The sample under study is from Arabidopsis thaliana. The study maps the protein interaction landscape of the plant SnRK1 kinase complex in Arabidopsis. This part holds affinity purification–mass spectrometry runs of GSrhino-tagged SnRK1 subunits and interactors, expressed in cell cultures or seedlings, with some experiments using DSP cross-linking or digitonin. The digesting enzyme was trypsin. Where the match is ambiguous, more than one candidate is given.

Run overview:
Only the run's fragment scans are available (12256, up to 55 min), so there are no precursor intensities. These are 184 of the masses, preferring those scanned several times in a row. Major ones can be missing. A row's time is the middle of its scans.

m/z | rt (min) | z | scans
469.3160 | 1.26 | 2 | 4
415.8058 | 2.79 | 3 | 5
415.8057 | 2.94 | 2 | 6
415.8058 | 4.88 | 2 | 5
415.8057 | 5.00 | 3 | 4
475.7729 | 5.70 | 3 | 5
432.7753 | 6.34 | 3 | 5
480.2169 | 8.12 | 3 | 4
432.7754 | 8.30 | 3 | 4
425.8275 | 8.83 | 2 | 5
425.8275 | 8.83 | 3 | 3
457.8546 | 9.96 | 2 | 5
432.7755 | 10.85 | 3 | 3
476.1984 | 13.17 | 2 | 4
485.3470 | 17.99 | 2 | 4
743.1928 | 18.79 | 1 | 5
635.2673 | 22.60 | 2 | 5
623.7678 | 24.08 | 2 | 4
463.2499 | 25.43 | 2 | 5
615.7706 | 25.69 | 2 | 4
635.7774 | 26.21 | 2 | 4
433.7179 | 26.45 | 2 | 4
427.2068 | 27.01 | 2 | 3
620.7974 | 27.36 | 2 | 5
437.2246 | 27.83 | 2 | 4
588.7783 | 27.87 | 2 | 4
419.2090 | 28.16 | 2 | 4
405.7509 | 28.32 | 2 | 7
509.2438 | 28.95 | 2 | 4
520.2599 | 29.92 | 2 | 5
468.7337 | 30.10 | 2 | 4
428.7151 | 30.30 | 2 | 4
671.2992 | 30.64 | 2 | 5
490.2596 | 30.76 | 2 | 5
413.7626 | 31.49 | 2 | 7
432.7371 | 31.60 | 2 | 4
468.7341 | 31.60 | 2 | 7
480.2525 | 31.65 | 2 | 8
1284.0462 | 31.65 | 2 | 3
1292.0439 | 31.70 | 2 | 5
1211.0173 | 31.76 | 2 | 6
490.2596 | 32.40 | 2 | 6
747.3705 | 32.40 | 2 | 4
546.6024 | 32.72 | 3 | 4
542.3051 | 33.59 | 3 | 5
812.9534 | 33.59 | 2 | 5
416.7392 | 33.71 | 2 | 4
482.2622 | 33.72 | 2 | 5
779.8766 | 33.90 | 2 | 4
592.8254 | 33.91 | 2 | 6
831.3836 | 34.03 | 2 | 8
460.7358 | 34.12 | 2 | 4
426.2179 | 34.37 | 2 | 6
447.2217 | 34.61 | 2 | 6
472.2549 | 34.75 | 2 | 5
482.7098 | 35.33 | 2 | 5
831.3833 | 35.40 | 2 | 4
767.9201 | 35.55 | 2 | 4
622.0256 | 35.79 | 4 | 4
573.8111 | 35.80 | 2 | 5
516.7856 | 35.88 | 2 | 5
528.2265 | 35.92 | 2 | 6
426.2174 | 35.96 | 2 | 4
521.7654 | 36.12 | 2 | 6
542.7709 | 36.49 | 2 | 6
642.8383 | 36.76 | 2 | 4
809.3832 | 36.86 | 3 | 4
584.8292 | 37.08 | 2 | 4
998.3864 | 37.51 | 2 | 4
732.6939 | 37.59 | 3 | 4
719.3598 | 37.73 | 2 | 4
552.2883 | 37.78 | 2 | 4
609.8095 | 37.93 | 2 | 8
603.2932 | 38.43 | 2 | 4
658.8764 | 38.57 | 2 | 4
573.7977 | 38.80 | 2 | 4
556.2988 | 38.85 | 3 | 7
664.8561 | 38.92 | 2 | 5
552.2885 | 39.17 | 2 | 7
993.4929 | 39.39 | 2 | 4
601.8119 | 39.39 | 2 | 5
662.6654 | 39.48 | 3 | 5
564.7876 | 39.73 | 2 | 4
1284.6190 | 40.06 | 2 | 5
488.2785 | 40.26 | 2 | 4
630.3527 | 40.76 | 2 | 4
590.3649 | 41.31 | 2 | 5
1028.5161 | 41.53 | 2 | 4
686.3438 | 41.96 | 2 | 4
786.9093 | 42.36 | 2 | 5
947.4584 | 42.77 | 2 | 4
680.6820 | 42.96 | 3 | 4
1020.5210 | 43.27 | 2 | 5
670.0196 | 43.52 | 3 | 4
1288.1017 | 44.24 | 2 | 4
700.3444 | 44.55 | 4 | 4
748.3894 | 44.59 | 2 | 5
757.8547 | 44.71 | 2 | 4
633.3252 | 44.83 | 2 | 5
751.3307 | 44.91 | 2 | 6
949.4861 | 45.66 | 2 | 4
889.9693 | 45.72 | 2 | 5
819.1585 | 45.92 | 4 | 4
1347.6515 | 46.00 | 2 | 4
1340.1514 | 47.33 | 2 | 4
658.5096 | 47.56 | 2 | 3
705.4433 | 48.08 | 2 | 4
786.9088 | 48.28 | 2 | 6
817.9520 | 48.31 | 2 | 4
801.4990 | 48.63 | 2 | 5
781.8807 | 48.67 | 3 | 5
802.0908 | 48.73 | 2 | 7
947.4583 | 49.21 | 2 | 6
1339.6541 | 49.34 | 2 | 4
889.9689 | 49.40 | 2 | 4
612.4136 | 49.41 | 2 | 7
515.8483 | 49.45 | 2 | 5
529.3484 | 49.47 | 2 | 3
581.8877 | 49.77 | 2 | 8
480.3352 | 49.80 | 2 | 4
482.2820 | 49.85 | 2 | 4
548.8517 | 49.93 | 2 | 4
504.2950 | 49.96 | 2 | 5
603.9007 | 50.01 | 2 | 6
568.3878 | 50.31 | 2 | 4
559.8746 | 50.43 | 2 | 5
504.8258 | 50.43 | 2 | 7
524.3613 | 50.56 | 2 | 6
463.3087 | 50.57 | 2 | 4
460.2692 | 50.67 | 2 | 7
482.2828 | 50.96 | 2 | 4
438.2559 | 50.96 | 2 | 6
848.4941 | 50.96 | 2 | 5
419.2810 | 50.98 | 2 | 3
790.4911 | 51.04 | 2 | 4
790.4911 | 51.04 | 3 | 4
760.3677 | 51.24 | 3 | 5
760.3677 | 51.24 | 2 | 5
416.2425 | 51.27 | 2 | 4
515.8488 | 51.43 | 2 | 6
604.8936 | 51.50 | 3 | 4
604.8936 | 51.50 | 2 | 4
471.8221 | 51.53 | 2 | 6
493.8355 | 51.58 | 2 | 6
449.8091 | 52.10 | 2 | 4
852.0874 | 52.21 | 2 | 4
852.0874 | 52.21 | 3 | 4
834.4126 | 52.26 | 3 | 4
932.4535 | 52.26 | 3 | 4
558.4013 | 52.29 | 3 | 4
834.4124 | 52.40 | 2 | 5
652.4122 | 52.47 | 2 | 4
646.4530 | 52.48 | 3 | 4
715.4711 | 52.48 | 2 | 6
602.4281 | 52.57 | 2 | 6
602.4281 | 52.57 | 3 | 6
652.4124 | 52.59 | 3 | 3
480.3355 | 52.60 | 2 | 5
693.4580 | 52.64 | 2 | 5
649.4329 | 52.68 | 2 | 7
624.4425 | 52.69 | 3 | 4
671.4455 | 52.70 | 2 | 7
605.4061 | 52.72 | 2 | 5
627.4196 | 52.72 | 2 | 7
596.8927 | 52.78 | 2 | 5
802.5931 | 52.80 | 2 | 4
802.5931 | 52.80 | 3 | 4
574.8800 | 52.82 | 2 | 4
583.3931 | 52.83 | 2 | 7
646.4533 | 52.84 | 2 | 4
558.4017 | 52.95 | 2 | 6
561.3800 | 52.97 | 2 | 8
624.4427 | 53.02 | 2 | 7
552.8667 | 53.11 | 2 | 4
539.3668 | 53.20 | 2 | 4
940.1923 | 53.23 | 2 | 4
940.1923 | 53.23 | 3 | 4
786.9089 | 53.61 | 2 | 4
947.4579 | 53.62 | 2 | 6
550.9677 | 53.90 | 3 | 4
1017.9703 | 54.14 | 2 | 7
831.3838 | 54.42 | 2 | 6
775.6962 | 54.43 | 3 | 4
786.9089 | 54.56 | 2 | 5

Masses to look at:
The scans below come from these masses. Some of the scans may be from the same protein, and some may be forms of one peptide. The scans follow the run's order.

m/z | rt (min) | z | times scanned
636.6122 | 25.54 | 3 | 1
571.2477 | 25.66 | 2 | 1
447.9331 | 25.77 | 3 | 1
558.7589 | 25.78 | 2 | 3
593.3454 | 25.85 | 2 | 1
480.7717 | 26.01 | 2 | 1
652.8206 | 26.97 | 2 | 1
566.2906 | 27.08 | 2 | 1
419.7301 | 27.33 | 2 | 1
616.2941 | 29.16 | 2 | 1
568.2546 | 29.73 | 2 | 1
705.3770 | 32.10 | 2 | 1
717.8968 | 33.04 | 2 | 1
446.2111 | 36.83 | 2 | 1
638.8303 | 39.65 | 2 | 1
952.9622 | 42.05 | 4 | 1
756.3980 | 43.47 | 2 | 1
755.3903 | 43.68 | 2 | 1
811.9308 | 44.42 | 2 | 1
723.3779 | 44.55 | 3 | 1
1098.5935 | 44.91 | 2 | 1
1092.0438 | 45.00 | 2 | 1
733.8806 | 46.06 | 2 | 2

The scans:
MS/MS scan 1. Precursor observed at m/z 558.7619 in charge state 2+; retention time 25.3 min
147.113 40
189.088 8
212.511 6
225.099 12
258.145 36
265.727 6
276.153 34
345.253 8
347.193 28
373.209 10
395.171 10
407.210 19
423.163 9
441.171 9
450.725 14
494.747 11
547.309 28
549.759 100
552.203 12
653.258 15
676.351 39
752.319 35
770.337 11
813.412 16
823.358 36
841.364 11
Ions assigned:
147.113 y1 +K
276.153 y2 +E
347.193 y3 +A
547.309 y5 +TV
676.351 y6 +E
813.412 y7 +H
407.210 y7²⁺
450.725 y8²⁺ +S
441.171 b4
770.337 b7 +ETV
841.364 b8 +A
258.145 y2-H2O
423.163 b4-H2O
552.203 b5-H2O
653.258 b6-H2O
752.319 b7-H2O
823.358 b8-H2O
189.088 a2
549.759 parent-H2O²⁺
225.099 int(SH)
Ranking:
#1 ESSHETVAEK	firm, 99%
Protein: Acetolactate synthase small subunit 2, chloroplastic (AHASS2, Q9FFF4)

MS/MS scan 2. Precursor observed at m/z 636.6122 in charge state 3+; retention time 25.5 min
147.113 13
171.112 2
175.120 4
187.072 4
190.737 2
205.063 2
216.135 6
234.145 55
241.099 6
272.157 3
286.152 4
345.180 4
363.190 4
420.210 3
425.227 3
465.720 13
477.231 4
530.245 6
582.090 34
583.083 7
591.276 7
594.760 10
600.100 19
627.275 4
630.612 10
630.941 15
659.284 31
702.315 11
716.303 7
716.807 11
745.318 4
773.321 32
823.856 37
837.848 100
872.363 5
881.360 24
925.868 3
Ions assigned:
147.113 y1 +K
234.145 y2 +S
363.190 y3 +E
420.210 y4 +G
477.231 y5 +G
591.276 y6 +N
286.152 b2 +RE
465.720 b7²⁺
530.245 b8²⁺ +E
594.760 b9²⁺ +E
659.284 b10²⁺ +E
716.303 b11²⁺ +N
773.321 b13²⁺ +GG
837.848 b14²⁺ +E
881.360 b15²⁺ +S
216.135 y2-H2O
345.180 y3-H2O
702.315 y7-H2O
425.227 b3-NH3
872.363 b15-H2O²⁺
630.612 parent-H2O³⁺
630.941 parent-NH3³⁺
187.072 int(GE)
Ranking:
#1 REREETEEEENGGESK	firm, 99%
Protein: Protein EMBRYO DEFECTIVE 514 (EMB514, Q8L557)

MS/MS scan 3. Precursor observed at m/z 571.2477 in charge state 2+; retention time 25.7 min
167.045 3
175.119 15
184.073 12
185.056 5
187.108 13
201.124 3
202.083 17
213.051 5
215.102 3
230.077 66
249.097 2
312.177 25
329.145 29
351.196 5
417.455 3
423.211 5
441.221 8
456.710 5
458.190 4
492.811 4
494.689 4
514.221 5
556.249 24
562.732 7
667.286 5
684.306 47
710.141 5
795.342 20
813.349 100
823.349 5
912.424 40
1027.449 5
Ions assigned:
175.119 y1 +R
312.177 y2 +H
441.221 y3 +E
556.249 y4 +D
684.306 y5 +Q
813.349 y6 +E
912.424 y7 +V
456.710 y7²⁺
1027.449 y8 +D
514.221 y8²⁺
230.077 b2 +ND
329.145 b3 +V
458.190 b4 +E
423.211 y3-H2O
667.286 y5-NH3
795.342 y6-H2O
213.051 b2-NH3
202.083 a2
562.732 parent-NH3²⁺
187.108 int(DV-CO)
215.102 int(DV)
Ranking:
#1 NDVEQDEHR	firm, 99%
Protein: Protein LEO1 homolog (VIP4, Q9FNQ0)

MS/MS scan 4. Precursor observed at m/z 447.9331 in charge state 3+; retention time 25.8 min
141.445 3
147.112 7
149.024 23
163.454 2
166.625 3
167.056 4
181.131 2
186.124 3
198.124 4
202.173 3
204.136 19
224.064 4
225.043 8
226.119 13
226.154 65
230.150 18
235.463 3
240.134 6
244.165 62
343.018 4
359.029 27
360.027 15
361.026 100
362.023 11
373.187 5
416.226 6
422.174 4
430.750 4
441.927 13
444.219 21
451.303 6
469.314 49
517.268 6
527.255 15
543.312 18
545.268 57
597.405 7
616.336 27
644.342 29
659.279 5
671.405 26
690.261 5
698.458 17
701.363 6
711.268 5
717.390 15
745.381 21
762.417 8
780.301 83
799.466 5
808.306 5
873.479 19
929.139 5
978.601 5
Ions assigned:
147.112 y1 +K
244.165 y2 +P
469.314 y4 +PK
597.405 y5 +K
698.458 y6 +T
373.187 b3 +RES
444.219 b4 +A
545.268 b5 +T
644.342 b6 +V
745.381 b7 +T
873.479 b8 +K
226.154 y2-H2O
451.303 y4-H2O
527.255 b5-H2O
416.226 a4
717.390 a7
441.927 parent-H2O³⁺
Ranking:
#1 RESATVTKPKPK	firm, 99%
Protein: Protein EARLY FLOWERING 5 (ELF5, Q9LV14)

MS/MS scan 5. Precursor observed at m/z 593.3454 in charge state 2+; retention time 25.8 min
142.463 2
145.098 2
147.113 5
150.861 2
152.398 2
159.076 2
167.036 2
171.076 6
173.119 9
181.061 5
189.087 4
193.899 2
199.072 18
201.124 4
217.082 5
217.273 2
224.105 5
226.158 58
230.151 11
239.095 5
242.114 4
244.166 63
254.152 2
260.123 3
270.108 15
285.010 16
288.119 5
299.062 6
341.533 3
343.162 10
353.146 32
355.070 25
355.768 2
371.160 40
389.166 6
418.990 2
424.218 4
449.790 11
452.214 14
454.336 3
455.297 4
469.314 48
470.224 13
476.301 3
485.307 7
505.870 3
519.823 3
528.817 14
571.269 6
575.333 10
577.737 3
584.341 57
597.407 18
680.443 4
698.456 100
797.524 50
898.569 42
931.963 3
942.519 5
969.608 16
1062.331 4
Compared with scan 4, this peptide measures about 156.10 Da lighter. The peaks in common include scan 4's y1, y2, y4, y5 and y6. Moved by the same mass: that scan's b3 to 217.082 (b2 here), b4 to 288.119 (b3 here), b5 to 389.166 (b4 here).
Ions assigned:
147.113 y1 +K
244.166 y2 +P
469.314 y4 +PK
597.407 y5 +K
698.456 y6 +T
797.524 y7 +V
898.569 y8 +T
449.790 y8²⁺
969.608 y9 +A
485.307 y9²⁺
217.082 b2 +ES
288.119 b3 +A
389.166 b4 +T
942.519 b9
680.443 y6-H2O
476.301 y9-H2O²⁺
519.823 y10-H2O²⁺
199.072 b2-H2O
270.108 b3-H2O
371.160 b4-H2O
470.224 b5-H2O
571.269 b6-H2O
189.087 a2
260.123 a3
584.341 parent-H2O²⁺
159.076 int(SA)
201.124 int(TV)
230.151 int(TK)
455.297 int(TKPK)
Ranking:
#1 ESATVTKPKPK	firm, 99%
Protein: Protein EARLY FLOWERING 5 (ELF5, Q9LV14)

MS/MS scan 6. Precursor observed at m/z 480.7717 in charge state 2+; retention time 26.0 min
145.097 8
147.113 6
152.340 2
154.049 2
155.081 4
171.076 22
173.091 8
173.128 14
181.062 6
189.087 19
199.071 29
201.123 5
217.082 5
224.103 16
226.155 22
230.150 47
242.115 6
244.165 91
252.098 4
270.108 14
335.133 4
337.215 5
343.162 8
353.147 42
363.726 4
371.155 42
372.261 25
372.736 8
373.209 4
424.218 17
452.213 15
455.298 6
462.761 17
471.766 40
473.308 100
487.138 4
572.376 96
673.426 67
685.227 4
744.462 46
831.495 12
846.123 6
Compared with scan 5, this peptide measures about 225.15 Da lighter. Recurring here: that scan's b2, y1 and y2. Moved by the same mass, divided by the ion's charge: that scan's y5 to 372.261 (y3 here), y6 to 473.308 (y4 here), y7 to 572.376 (y5 here), y8 to 673.426 (y6 here), y8²⁺ to 337.215 (y6²⁺ here).
Ions assigned:
147.113 y1 +K
244.165 y2 +P
372.261 y3 +K
473.308 y4 +T
572.376 y5 +V
673.426 y6 +T
337.215 y6²⁺
744.462 y7 +A
372.736 y7²⁺
831.495 y8 +S
217.082 b2 +ES
226.155 y2-H2O
455.298 y4-H2O
363.726 y7-H2O²⁺
199.071 b2-H2O
270.108 b3-H2O
371.155 b4-H2O
189.087 a2
471.766 parent-H2O²⁺
145.097 int(AT-CO)
155.081 int(AT-H2O)
173.091 int(AT)
173.128 int(TV-CO)
201.123 int(TV)
230.150 int(TK)
373.209 int(ATVT)
Ranking:
#1 ESATVTKPK	firm, 99%
Protein: Protein EARLY FLOWERING 5 (ELF5, Q9LV14)

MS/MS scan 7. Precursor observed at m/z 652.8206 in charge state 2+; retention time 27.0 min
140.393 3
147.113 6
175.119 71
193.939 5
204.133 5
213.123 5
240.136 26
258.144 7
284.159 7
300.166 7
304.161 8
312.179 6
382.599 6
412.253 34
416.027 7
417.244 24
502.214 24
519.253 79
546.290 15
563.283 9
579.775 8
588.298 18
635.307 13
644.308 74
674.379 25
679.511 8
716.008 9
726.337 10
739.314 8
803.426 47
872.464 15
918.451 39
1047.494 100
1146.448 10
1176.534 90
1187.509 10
Ions assigned:
175.119 y1 +R
304.161 y2 +E
417.244 y3 +L
546.290 y4 +E
674.379 y5 +K
803.426 y6 +E
918.451 y7 +D
1047.494 y8 +E
1176.534 y9 +E
258.144 b2 +KE
502.214 b4 +ED
240.136 b2-H2O
644.308 parent-NH3²⁺
Ranking:
#1 KEEDEKELER	firm, 99%
Protein: Probable splicing factor 3A subunit 1 (At1g14650, Q8RXF1)
Another precursor seems to contribute: DRHESGGYEDSYHNHR (3+, m/z 653.61): y2 312.179, y4 563.283, y5 726.337, b7 739.314, b10 1146.448

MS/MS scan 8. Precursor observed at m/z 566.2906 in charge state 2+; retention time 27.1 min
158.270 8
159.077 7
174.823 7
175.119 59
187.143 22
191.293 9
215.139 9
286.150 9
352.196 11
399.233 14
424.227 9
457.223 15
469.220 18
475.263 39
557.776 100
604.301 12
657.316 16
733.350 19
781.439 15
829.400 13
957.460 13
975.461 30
Ions assigned:
175.119 y1 +R
475.263 y4 +TAQ
604.301 y5 +E
733.350 y6 +E
975.461 y8 +LE
399.233 b3 +RLE
657.316 b5 +EE
829.400 b7 +TA
957.460 b8 +Q
286.150 y2-NH3
557.776 parent-NH3²⁺
Ranking:
#1 RLEEETAQR	firm, 99%
Protein: hypothetical protein (At5g13340, A0A654G0N4)

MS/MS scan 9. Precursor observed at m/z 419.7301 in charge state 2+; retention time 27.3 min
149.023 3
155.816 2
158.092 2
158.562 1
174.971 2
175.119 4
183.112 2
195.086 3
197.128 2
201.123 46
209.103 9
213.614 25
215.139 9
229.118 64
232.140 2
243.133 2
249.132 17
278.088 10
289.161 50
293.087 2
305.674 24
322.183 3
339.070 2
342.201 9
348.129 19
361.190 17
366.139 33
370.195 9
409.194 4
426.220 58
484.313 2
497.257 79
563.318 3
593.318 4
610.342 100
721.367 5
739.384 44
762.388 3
Ions assigned:
175.119 y1 +R
232.140 y2 +G
289.161 y3 +G
426.220 y4 +H
213.614 y4²⁺
497.257 y5 +A
249.132 y5²⁺
610.342 y6 +L
305.674 y6²⁺
739.384 y7 +E
370.195 y7²⁺
229.118 b2 +VE
342.201 b3 +L
158.092 y1-NH3
409.194 y4-NH3
593.318 y6-NH3
721.367 y7-H2O
361.190 y7-H2O²⁺
201.123 a2
195.086 int(HG)
209.103 int(AH)
215.139 int(EL-CO)
243.133 int(EL)
Ranking:
#1 VELAHGGR	firm, 98%
Protein: Serine/arginine-rich splicing factor SR34A (SR34A, A2RVS6) (or a close relative)

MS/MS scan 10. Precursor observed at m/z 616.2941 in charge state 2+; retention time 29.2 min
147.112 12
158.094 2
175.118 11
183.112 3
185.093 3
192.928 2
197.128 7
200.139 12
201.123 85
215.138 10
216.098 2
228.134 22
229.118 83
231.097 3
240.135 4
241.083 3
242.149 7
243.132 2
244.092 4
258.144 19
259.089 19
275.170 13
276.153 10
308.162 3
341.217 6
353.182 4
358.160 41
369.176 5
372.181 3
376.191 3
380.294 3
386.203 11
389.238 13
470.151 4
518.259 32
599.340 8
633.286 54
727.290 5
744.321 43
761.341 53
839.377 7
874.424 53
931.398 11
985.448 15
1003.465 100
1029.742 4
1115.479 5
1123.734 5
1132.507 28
Ions assigned:
147.112 y1 +K
275.170 y2 +Q
518.259 y4 +NE
633.286 y5 +D
761.341 y6 +Q
874.424 y7 +L
1003.465 y8 +E
1132.507 y9 +E
229.118 b2 +VE
358.160 b3 +E
258.144 y2-NH3
386.203 y3-H2O
744.321 y6-NH3
985.448 y8-H2O
1115.479 y9-NH3
201.123 a2
215.138 int(EL-CO)
216.098 int(QD-CO)
242.149 int(LQ)
243.132 int(EL)
244.092 int(QD)
Ranking:
#1 VEELQDNEQK	firm, 99%
Protein: Zinc finger CCCH domain-containing protein 24 (At2g28450, Q8L7S3)

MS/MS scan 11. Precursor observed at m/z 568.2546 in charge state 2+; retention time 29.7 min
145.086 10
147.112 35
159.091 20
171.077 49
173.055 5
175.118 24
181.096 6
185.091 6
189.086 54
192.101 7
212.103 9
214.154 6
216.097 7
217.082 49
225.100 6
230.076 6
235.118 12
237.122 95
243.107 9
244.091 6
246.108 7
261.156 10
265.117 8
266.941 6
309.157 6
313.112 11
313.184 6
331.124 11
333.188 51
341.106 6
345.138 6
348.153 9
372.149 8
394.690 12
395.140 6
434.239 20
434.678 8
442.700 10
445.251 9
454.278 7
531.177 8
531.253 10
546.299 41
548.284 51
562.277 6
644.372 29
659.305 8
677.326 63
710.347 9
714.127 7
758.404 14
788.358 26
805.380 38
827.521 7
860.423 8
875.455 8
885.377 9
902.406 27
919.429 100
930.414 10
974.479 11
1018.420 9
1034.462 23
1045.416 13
Ions assigned:
147.112 y1 +K
333.188 y2 +W
434.239 y3 +T
548.284 y4 +N
677.326 y5 +E
805.380 y6 +Q
919.429 y7 +N
1034.462 y8 +D
217.082 b2 +TD
331.124 b3 +N
531.253 y4-NH3
659.305 y5-H2O
788.358 y6-NH3
394.690 y6-NH3²⁺
902.406 y7-NH3
313.112 b3-H2O
189.086 a2
216.097 int(NT)
230.076 int(DN)
243.107 int(NQ)
244.091 int(EN)
345.138 int(ENT)
372.149 int(NQE)
159.091 W immonium
Ranking:
#1 TDNQENTWK	firm, 99%
Protein: Protein RNA-directed DNA methylation 3 (RDM3, F4JW79)

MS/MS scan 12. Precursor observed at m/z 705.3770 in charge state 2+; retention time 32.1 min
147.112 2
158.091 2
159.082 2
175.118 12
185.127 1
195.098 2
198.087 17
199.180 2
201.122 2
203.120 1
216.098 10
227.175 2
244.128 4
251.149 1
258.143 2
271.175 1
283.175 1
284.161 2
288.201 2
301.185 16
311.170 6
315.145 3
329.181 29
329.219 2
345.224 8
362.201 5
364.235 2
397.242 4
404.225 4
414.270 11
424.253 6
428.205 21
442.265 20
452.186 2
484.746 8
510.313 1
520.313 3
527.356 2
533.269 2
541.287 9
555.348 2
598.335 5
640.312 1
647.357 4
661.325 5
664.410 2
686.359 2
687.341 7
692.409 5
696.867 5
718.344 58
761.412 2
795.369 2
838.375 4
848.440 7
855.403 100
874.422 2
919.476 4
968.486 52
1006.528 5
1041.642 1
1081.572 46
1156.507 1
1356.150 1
Ions assigned:
175.118 y1 +R
404.225 y3 +QT
533.269 y4 +E
661.325 y5 +Q
718.344 y6 +G
855.403 y7 +H
428.205 y7²⁺
968.486 y8 +I
484.746 y8²⁺
1081.572 y9 +L
541.287 y9²⁺
216.098 b3 +GSA
329.181 b4 +I
442.265 b5 +L
555.348 b6 +I
692.409 b7 +H
1006.528 b10 +GQE
158.091 y1-NH3
838.375 y7-NH3
198.087 b3-H2O
311.170 b4-H2O
424.253 b5-H2O
301.185 a4
414.270 a5
527.356 a6
664.410 a7
696.867 parent-NH3²⁺
185.127 int(AI)
199.180 int(IL-CO)
227.175 int(IL)
251.149 int(IH)
364.235 int(LIH)
452.186 int(HGQE)
Ranking:
#1 GSAILIHGQEQTR	firm, 99%
Protein: a variant or close relative of DEAD-box ATP-dependent RNA helicase 9, mitochondrial (RH9, Q9LUW6)

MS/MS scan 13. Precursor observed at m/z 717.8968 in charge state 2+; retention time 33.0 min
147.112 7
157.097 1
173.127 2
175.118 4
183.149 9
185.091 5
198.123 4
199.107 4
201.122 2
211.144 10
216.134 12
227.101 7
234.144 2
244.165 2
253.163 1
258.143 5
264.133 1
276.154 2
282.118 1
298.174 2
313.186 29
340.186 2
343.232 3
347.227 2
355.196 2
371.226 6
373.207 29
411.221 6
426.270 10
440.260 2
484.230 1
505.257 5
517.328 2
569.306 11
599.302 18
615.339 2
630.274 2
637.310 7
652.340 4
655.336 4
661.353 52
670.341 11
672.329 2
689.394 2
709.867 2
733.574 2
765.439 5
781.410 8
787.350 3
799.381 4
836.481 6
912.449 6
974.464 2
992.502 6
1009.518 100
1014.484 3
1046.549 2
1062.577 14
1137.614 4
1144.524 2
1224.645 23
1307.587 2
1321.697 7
Ions assigned:
147.112 y1 +K
276.154 y2 +E
373.207 y3 +P
599.302 y5 +PE
670.341 y6 +A
799.381 y7 +E
1009.518 y9 +PL
505.257 y9²⁺
1137.614 y10 +K
569.306 y10²⁺
1224.645 y11 +S
1321.697 y12 +P
661.353 y12²⁺
211.144 b2 +IP
298.174 b3 +S
426.270 b4 +K
836.481 b8
1062.577 b10 +PE
258.143 y2-H2O
355.196 y3-H2O
183.149 a2
157.097 int(PS-CO)
185.091 int(PS)
198.123 int(SK-H2O)
199.107 int(PE-CO)
216.134 int(SK)
227.101 int(PE)
313.186 int(PSK)
340.186 int(PLE)
411.221 int(PLEA)
Ranking:
#1 IPSKPLEAPEPEK	firm, 99%
Protein: Probable splicing factor 3A subunit 1 (At1g14650, Q8RXF1)

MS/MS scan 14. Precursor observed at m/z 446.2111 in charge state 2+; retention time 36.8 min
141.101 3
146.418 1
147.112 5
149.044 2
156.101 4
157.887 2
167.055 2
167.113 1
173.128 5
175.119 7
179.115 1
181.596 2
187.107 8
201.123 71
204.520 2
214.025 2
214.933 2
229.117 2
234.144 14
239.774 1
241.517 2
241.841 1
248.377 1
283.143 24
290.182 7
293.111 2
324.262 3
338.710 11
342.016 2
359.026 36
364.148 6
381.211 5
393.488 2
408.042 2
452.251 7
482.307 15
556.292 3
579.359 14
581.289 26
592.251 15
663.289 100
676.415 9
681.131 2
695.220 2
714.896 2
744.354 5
Ions assigned: no assignments
Ranking: no peptide assigned

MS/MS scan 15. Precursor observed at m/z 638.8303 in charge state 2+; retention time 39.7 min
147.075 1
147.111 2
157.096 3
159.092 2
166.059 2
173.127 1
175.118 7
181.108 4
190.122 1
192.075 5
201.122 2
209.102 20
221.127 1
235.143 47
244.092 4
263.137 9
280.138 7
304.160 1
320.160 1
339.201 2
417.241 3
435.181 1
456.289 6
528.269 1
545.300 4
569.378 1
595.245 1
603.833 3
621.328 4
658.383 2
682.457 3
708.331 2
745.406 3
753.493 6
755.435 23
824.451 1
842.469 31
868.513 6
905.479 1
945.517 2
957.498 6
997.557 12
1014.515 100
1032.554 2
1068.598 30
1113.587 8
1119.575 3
Ions assigned:
175.118 y1 +R
304.160 y2 +E
417.241 y3 +L
545.300 y4 +Q
658.383 y5 +L
755.435 y6 +P
842.469 y7 +S
957.498 y8 +D
1014.515 y9 +G
1113.587 y10 +V
263.137 b2 +YV
320.160 b3 +G
435.181 b4 +D
528.269 y4-NH3
824.451 y7-H2O
235.143 a2
157.096 int(VG)
339.201 int(PLQ)
Ranking:
#1 YVGDSPLQLER	firm, 99%
Protein: Tubulin beta-4 chain (TUBB4, P24636)

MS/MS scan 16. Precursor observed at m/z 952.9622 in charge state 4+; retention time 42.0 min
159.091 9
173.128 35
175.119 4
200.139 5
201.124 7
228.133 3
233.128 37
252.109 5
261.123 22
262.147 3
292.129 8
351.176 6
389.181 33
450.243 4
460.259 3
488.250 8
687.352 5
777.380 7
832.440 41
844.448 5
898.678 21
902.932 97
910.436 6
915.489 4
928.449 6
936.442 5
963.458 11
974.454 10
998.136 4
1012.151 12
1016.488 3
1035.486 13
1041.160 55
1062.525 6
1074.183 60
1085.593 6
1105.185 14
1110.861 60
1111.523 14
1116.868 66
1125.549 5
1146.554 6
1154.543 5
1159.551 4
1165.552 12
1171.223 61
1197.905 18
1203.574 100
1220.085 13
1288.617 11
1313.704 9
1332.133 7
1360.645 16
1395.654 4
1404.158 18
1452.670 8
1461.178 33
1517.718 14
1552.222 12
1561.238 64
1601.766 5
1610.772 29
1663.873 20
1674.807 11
Ions assigned: no assignments
Ranking: no reliable match

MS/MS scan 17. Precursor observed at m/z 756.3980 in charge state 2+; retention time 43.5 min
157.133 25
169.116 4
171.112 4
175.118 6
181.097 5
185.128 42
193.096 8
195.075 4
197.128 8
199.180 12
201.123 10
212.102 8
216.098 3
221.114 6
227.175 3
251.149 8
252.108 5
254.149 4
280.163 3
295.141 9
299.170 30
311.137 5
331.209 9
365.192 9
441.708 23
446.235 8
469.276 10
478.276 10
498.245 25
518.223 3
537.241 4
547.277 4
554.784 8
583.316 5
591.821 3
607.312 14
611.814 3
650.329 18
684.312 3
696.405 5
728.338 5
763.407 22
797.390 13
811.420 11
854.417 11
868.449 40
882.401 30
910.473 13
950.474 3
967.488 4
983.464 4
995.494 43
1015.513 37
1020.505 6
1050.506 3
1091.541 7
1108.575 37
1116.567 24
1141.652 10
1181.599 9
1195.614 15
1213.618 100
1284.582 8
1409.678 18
Ions assigned:
469.276 y4
583.316 y5 +N
696.405 y6 +L
868.449 y8 +GD
1015.513 y9 +F
1116.567 y10 +T
1213.618 y11 +P
607.312 y11²⁺
185.128 b2 +LA
299.170 b3 +N
201.123 y2-H2O
1195.614 y11-H2O
157.133 a2
199.180 int(LI-CO)
212.102 int(NP)
227.175 int(LI)
251.149 int(HL)
252.108 int(NH)
365.192 int(LNH)
478.276 int(LNHL)
518.223 int(PTFGD)
Ranking:
#1 LANPTFGDLNHLIS	firm, 99%
Protein: Tubulin beta-4 chain (TUBB4, P24636) (or a close relative)

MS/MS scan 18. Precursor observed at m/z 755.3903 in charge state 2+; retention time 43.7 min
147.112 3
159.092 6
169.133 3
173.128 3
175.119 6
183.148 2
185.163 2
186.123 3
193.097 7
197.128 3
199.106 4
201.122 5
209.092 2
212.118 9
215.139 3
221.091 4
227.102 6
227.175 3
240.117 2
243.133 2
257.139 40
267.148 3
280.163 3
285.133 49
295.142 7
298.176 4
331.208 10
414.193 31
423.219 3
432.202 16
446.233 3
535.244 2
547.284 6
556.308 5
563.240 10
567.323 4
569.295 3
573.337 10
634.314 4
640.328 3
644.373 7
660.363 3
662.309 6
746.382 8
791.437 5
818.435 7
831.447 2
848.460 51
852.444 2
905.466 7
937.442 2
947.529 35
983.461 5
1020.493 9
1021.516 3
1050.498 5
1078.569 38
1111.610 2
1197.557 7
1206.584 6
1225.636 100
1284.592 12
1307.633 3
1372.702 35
Ions assigned:
175.119 y1 +R
573.337 y5
644.373 y6 +A
791.437 y7 +F
848.460 y8 +G
947.529 y9 +V
1078.569 y10 +M
1225.636 y11 +F
1372.702 y12 +F
285.133 b2 +HF
432.202 b3 +F
563.240 b4 +M
662.309 b5 +V
937.442 b8 +GFA
556.308 y5-NH3
414.193 b3-H2O
257.139 a2
535.244 a4
634.314 a5
746.382 parent-H2O²⁺
197.128 int(LT-H2O)
215.139 int(LT)
267.148 int(FF-CO)
295.142 int(FF)
Ranking:
#1 HFFMVGFAPLTSR	firm, 99%
Protein: Tubulin beta-4 chain (TUBB4, P24636) (or a close relative)

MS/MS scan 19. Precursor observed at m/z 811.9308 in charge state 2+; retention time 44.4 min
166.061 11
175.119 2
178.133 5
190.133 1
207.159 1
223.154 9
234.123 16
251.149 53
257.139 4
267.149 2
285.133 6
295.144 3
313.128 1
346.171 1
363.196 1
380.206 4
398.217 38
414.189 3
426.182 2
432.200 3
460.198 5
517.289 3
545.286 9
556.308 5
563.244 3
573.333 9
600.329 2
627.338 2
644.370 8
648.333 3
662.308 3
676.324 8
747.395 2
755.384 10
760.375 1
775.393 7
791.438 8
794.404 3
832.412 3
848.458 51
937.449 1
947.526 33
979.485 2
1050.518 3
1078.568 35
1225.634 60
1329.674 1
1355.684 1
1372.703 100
Relative to scan 18, the neutral mass is about 113.08 Da heavier. Recurring here: that scan's y5, y6, y7, y8, y9, y10, y11 and y12. Moved by the same mass: that scan's b2 to 398.217 (b3 here), b3 to 545.286 (b4 here), b4 to 676.324 (b5 here), b5 to 775.393 (b6 here), b8 to 1050.518 (b9 here).
Ions assigned:
175.119 y1 +R
363.196 y3 +TS
573.333 y5 +PL
644.370 y6 +A
791.438 y7 +F
848.458 y8 +G
947.526 y9 +V
1078.568 y10 +M
1225.634 y11 +F
1372.703 y12 +F
755.384 y13²⁺ +H
251.149 b2 +LH
398.217 b3 +F
545.286 b4 +F
676.324 b5 +M
775.393 b6 +V
832.412 b7 +G
979.485 b8 +F
1050.518 b9 +A
346.171 y3-NH3
556.308 y5-NH3
627.338 y6-NH3
1355.684 y12-NH3
380.206 b3-H2O
223.154 a2
517.289 a4
648.333 a5
747.395 a6
257.139 int(HF-CO)
267.149 int(FF-CO)
285.133 int(HF)
295.144 int(FF)
426.182 int(FFM)
432.200 int(HFF)
563.244 int(HFFM)
Ranking:
#1 LHFFMVGFAPLTSR	firm, 99%
Protein: Tubulin beta-4 chain (TUBB4, P24636) (or a close relative)

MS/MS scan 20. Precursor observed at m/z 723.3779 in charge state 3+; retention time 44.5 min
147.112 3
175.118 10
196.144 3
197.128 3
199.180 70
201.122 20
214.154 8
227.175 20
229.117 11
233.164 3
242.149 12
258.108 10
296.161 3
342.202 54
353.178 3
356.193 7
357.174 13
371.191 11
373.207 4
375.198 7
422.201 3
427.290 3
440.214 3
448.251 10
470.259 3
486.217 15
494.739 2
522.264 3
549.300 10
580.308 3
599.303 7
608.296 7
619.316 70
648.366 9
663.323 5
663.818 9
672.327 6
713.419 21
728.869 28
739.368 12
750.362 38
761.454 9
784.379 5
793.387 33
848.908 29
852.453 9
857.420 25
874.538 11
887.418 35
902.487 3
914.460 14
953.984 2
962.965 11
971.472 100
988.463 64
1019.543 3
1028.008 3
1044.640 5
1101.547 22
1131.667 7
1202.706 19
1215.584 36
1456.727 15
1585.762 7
Ions assigned:
175.118 y1 +R
375.198 y3 +AE
522.264 y4 +F
619.316 y5 +P
750.362 y6 +M
887.418 y7 +H
988.463 y8 +T
494.739 y8²⁺
1101.547 y9 +I
1215.584 y10 +N
608.296 y10²⁺
672.327 y11²⁺ +Q
1456.727 y12 +I
728.869 y12²⁺
1585.762 y13 +E
793.387 y13²⁺
857.420 y14²⁺ +Q
971.472 y16²⁺ +DL
1028.008 y17²⁺ +I
227.175 b2 +LI
342.202 b3 +D
486.217 y8-NH3²⁺
663.323 y11-H2O²⁺
663.818 y11-NH3²⁺
784.379 y13-H2O²⁺
848.908 y14-NH3²⁺
962.965 y16-NH3²⁺
199.180 a2
201.122 int(ID-CO)
214.154 int(LQ-CO)
229.117 int(ID)
242.149 int(LQ)
258.108 int(QE)
353.178 int(LQE-H2O)
356.193 int(IQN)
357.174 int(DLQ)
371.191 int(LQE)
470.259 int(IDLQ)
Ranking:
#1 LIDLQEIQNITHMPFAER	firm, 99%
Protein: Acetolactate synthase small subunit 2, chloroplastic (AHASS2, Q9FFF4)

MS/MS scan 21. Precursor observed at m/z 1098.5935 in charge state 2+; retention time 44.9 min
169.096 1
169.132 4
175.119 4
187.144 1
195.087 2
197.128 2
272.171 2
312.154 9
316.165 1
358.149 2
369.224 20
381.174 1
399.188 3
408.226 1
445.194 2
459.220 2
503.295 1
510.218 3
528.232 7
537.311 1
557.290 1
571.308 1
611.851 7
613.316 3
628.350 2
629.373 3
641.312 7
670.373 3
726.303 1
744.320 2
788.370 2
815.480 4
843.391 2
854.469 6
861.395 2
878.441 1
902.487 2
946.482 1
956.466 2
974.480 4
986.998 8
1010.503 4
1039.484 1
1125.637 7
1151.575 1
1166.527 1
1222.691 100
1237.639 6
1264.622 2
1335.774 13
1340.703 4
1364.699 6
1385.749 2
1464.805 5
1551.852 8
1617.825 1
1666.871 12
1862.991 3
Ions assigned:
175.119 y1 +R
272.171 y2 +P
369.224 y3 +P
629.373 y5 +FI
815.480 y7 +SV
1125.637 y10 +PNV
1222.691 y11 +P
611.851 y11²⁺
1335.774 y12 +L
1464.805 y13 +E
1551.852 y14 +S
1666.871 y15 +D
1862.991 y17 +PV
861.395 b8
974.480 b9 +L
169.096 b2-H2O
316.165 b3-H2O
843.391 b8-H2O
956.466 b9-H2O
1264.622 b12-H2O
946.482 a9
169.132 int(PV-CO)
197.128 int(PV)
312.154 int(PVD)
399.188 int(PVDS)
408.226 int(PPNV)
445.194 int(DSEL)
459.220 int(FPVD)
528.232 int(PVDSE)
641.312 int(PVDSEL)
Ranking:
#1 VSFPVDSELPPNVSVFIPPR	firm, 99%

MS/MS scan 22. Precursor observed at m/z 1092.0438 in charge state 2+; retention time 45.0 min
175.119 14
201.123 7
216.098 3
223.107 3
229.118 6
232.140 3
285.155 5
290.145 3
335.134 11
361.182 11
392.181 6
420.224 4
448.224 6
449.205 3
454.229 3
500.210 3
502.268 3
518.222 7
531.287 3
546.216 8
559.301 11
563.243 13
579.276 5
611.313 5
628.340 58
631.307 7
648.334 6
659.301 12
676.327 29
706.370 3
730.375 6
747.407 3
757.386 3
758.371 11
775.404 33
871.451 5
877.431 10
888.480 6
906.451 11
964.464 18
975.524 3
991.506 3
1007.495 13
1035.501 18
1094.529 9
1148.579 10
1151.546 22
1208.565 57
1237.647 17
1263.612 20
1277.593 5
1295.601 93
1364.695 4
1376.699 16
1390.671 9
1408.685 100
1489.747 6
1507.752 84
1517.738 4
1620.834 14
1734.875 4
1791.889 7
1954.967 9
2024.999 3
Ions assigned:
175.119 y1 +R
290.145 y2 +D
361.182 y3 +A
531.287 y5 +GI
628.340 y6 +P
906.451 y8 +MF
1007.495 y9 +T
1094.529 y10 +S
1151.546 y11 +G
1208.565 y12 +G
1295.601 y13 +S
1507.752 y15 +VL
1620.834 y16 +I
1734.875 y17 +N
1791.889 y18 +G
1954.967 y19 +Y
229.118 b2 +DL
392.181 b3 +Y
449.205 b4 +G
563.243 b5 +N
676.327 b6 +I
775.404 b7 +V
888.480 b8 +L
1408.685 b14
611.313 y6-NH3
1277.593 y13-H2O
1489.747 y15-H2O
546.216 b5-NH3
659.301 b6-NH3
757.386 b7-H2O
758.371 b7-NH3
871.451 b8-NH3
1390.671 b14-H2O
201.123 a2
648.334 a6
285.155 int(GNI)
335.134 int(YGN)
454.229 int(PGIAD)
Ranking:
#1 DLYGNIVLSGGSTMFPGIADR	firm, 99%
Protein: Actin-7 (ACT7, P53492)

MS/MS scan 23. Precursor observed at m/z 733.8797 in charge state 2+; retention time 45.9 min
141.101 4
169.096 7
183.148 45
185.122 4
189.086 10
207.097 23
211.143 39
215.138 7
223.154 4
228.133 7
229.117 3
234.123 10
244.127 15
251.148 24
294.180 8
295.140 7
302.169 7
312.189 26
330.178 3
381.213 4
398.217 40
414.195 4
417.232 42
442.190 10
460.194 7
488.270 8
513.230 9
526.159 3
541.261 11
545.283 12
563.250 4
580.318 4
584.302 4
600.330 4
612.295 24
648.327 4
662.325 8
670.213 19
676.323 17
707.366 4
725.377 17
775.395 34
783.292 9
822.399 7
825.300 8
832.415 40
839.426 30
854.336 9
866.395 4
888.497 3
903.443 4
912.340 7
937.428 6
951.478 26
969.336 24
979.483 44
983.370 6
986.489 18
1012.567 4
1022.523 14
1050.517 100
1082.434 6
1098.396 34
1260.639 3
Against scan 19, the neutral mass is about 156.10 Da lighter. The peaks in common include scan 19's b2, b3, b4, b5, b6, b7, b8 and b9. Shifted by that mass: that scan's y3 to 207.097 (y2 here), y5 to 417.232 (y4 here), y6 to 488.270 (y5 here).
Ions assigned:
207.097 y2 +TS
417.232 y4 +PL
488.270 y5 +A
251.148 b2 +LH
398.217 b3 +F
545.283 b4 +F
676.323 b5 +M
775.395 b6 +V
832.415 b7 +G
979.483 b8 +F
1050.517 b9 +A
1260.639 b11 +PL
189.086 y2-H2O
302.169 y3-H2O
223.154 a2
648.327 a5
1022.523 a9
141.101 int(AP-CO)
169.096 int(AP)
183.148 int(PL-CO)
211.143 int(PL)
215.138 int(LT)
294.180 int(PLT-H2O)
295.140 int(FF)
312.189 int(PLT)
Ranking:
#1 LHFFMVGFAPLTS	firm, 99%
Protein: Tubulin beta-4 chain (TUBB4, P24636) (or a close relative)

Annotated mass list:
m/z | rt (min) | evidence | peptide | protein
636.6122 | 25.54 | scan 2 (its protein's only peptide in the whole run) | REREETEEEENGGESK | EMB514 (rests on one peptide)
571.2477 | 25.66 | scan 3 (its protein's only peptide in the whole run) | NDVEQDEHR | VIP4 (rests on one peptide)
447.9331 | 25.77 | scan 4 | RESATVTKPKPK | ELF5
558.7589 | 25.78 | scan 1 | ESSHETVAEK | AHASS2
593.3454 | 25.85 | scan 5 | ESATVTKPKPK | ELF5
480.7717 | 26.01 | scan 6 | ESATVTKPK | ELF5
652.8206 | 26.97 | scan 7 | KEEDEKELER | At1g14650
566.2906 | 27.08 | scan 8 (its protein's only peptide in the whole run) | RLEEETAQR | hypothetical protein (A0A654G0N4) (rests on one peptide)
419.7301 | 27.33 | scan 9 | VELAHGGR | SR34A (or a close relative)
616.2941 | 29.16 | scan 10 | VEELQDNEQK | At2g28450
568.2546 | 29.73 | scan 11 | TDNQENTWK | RDM3
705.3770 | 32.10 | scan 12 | GSAILIHGQEQTR | a variant or close relative of RH9
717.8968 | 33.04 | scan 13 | IPSKPLEAPEPEK | At1g14650
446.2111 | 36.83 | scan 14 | no label | -
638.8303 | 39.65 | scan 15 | YVGDSPLQLER | TUBB4
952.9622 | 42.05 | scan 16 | no label | -
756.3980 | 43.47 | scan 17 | LANPTFGDLNHLIS | TUBB4 (or a close relative)
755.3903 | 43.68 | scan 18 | HFFMVGFAPLTSR | TUBB4 (or a close relative)
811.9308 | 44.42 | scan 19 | LHFFMVGFAPLTSR | TUBB4 (or a close relative)
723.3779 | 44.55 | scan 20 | LIDLQEIQNITHMPFAER | AHASS2
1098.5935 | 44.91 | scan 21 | VSFPVDSELPPNVSVFIPPR | -
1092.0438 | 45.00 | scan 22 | DLYGNIVLSGGSTMFPGIADR | ACT7
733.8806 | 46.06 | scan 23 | LHFFMVGFAPLTS | TUBB4 (or a close relative)

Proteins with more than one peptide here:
- Scans 1 and 20: 2 peptides of Acetolactate synthase small subunit 2, chloroplastic (AHASS2, Q9FFF4). These scans cover residues 251-260 and 372-389 of its 477 residues.
- Scans 4, 5 and 6: 3 peptides of Protein EARLY FLOWERING 5 (ELF5, Q9LV14). These scans cover residues 454-465 of its 520 residues.
- Scans 7 and 13: 2 peptides of Probable splicing factor 3A subunit 1 (At1g14650, Q8RXF1). These scans cover residues 165-177 and 286-295 of its 785 residues.
- Scans 15, 17, 18, 19 and 23: 5 peptides of Tubulin beta-4 chain (TUBB4, P24636). These scans cover residues 36-46, 217-230 and 263-276 of its 444 residues. 4 of the peptides could also come from a close relative.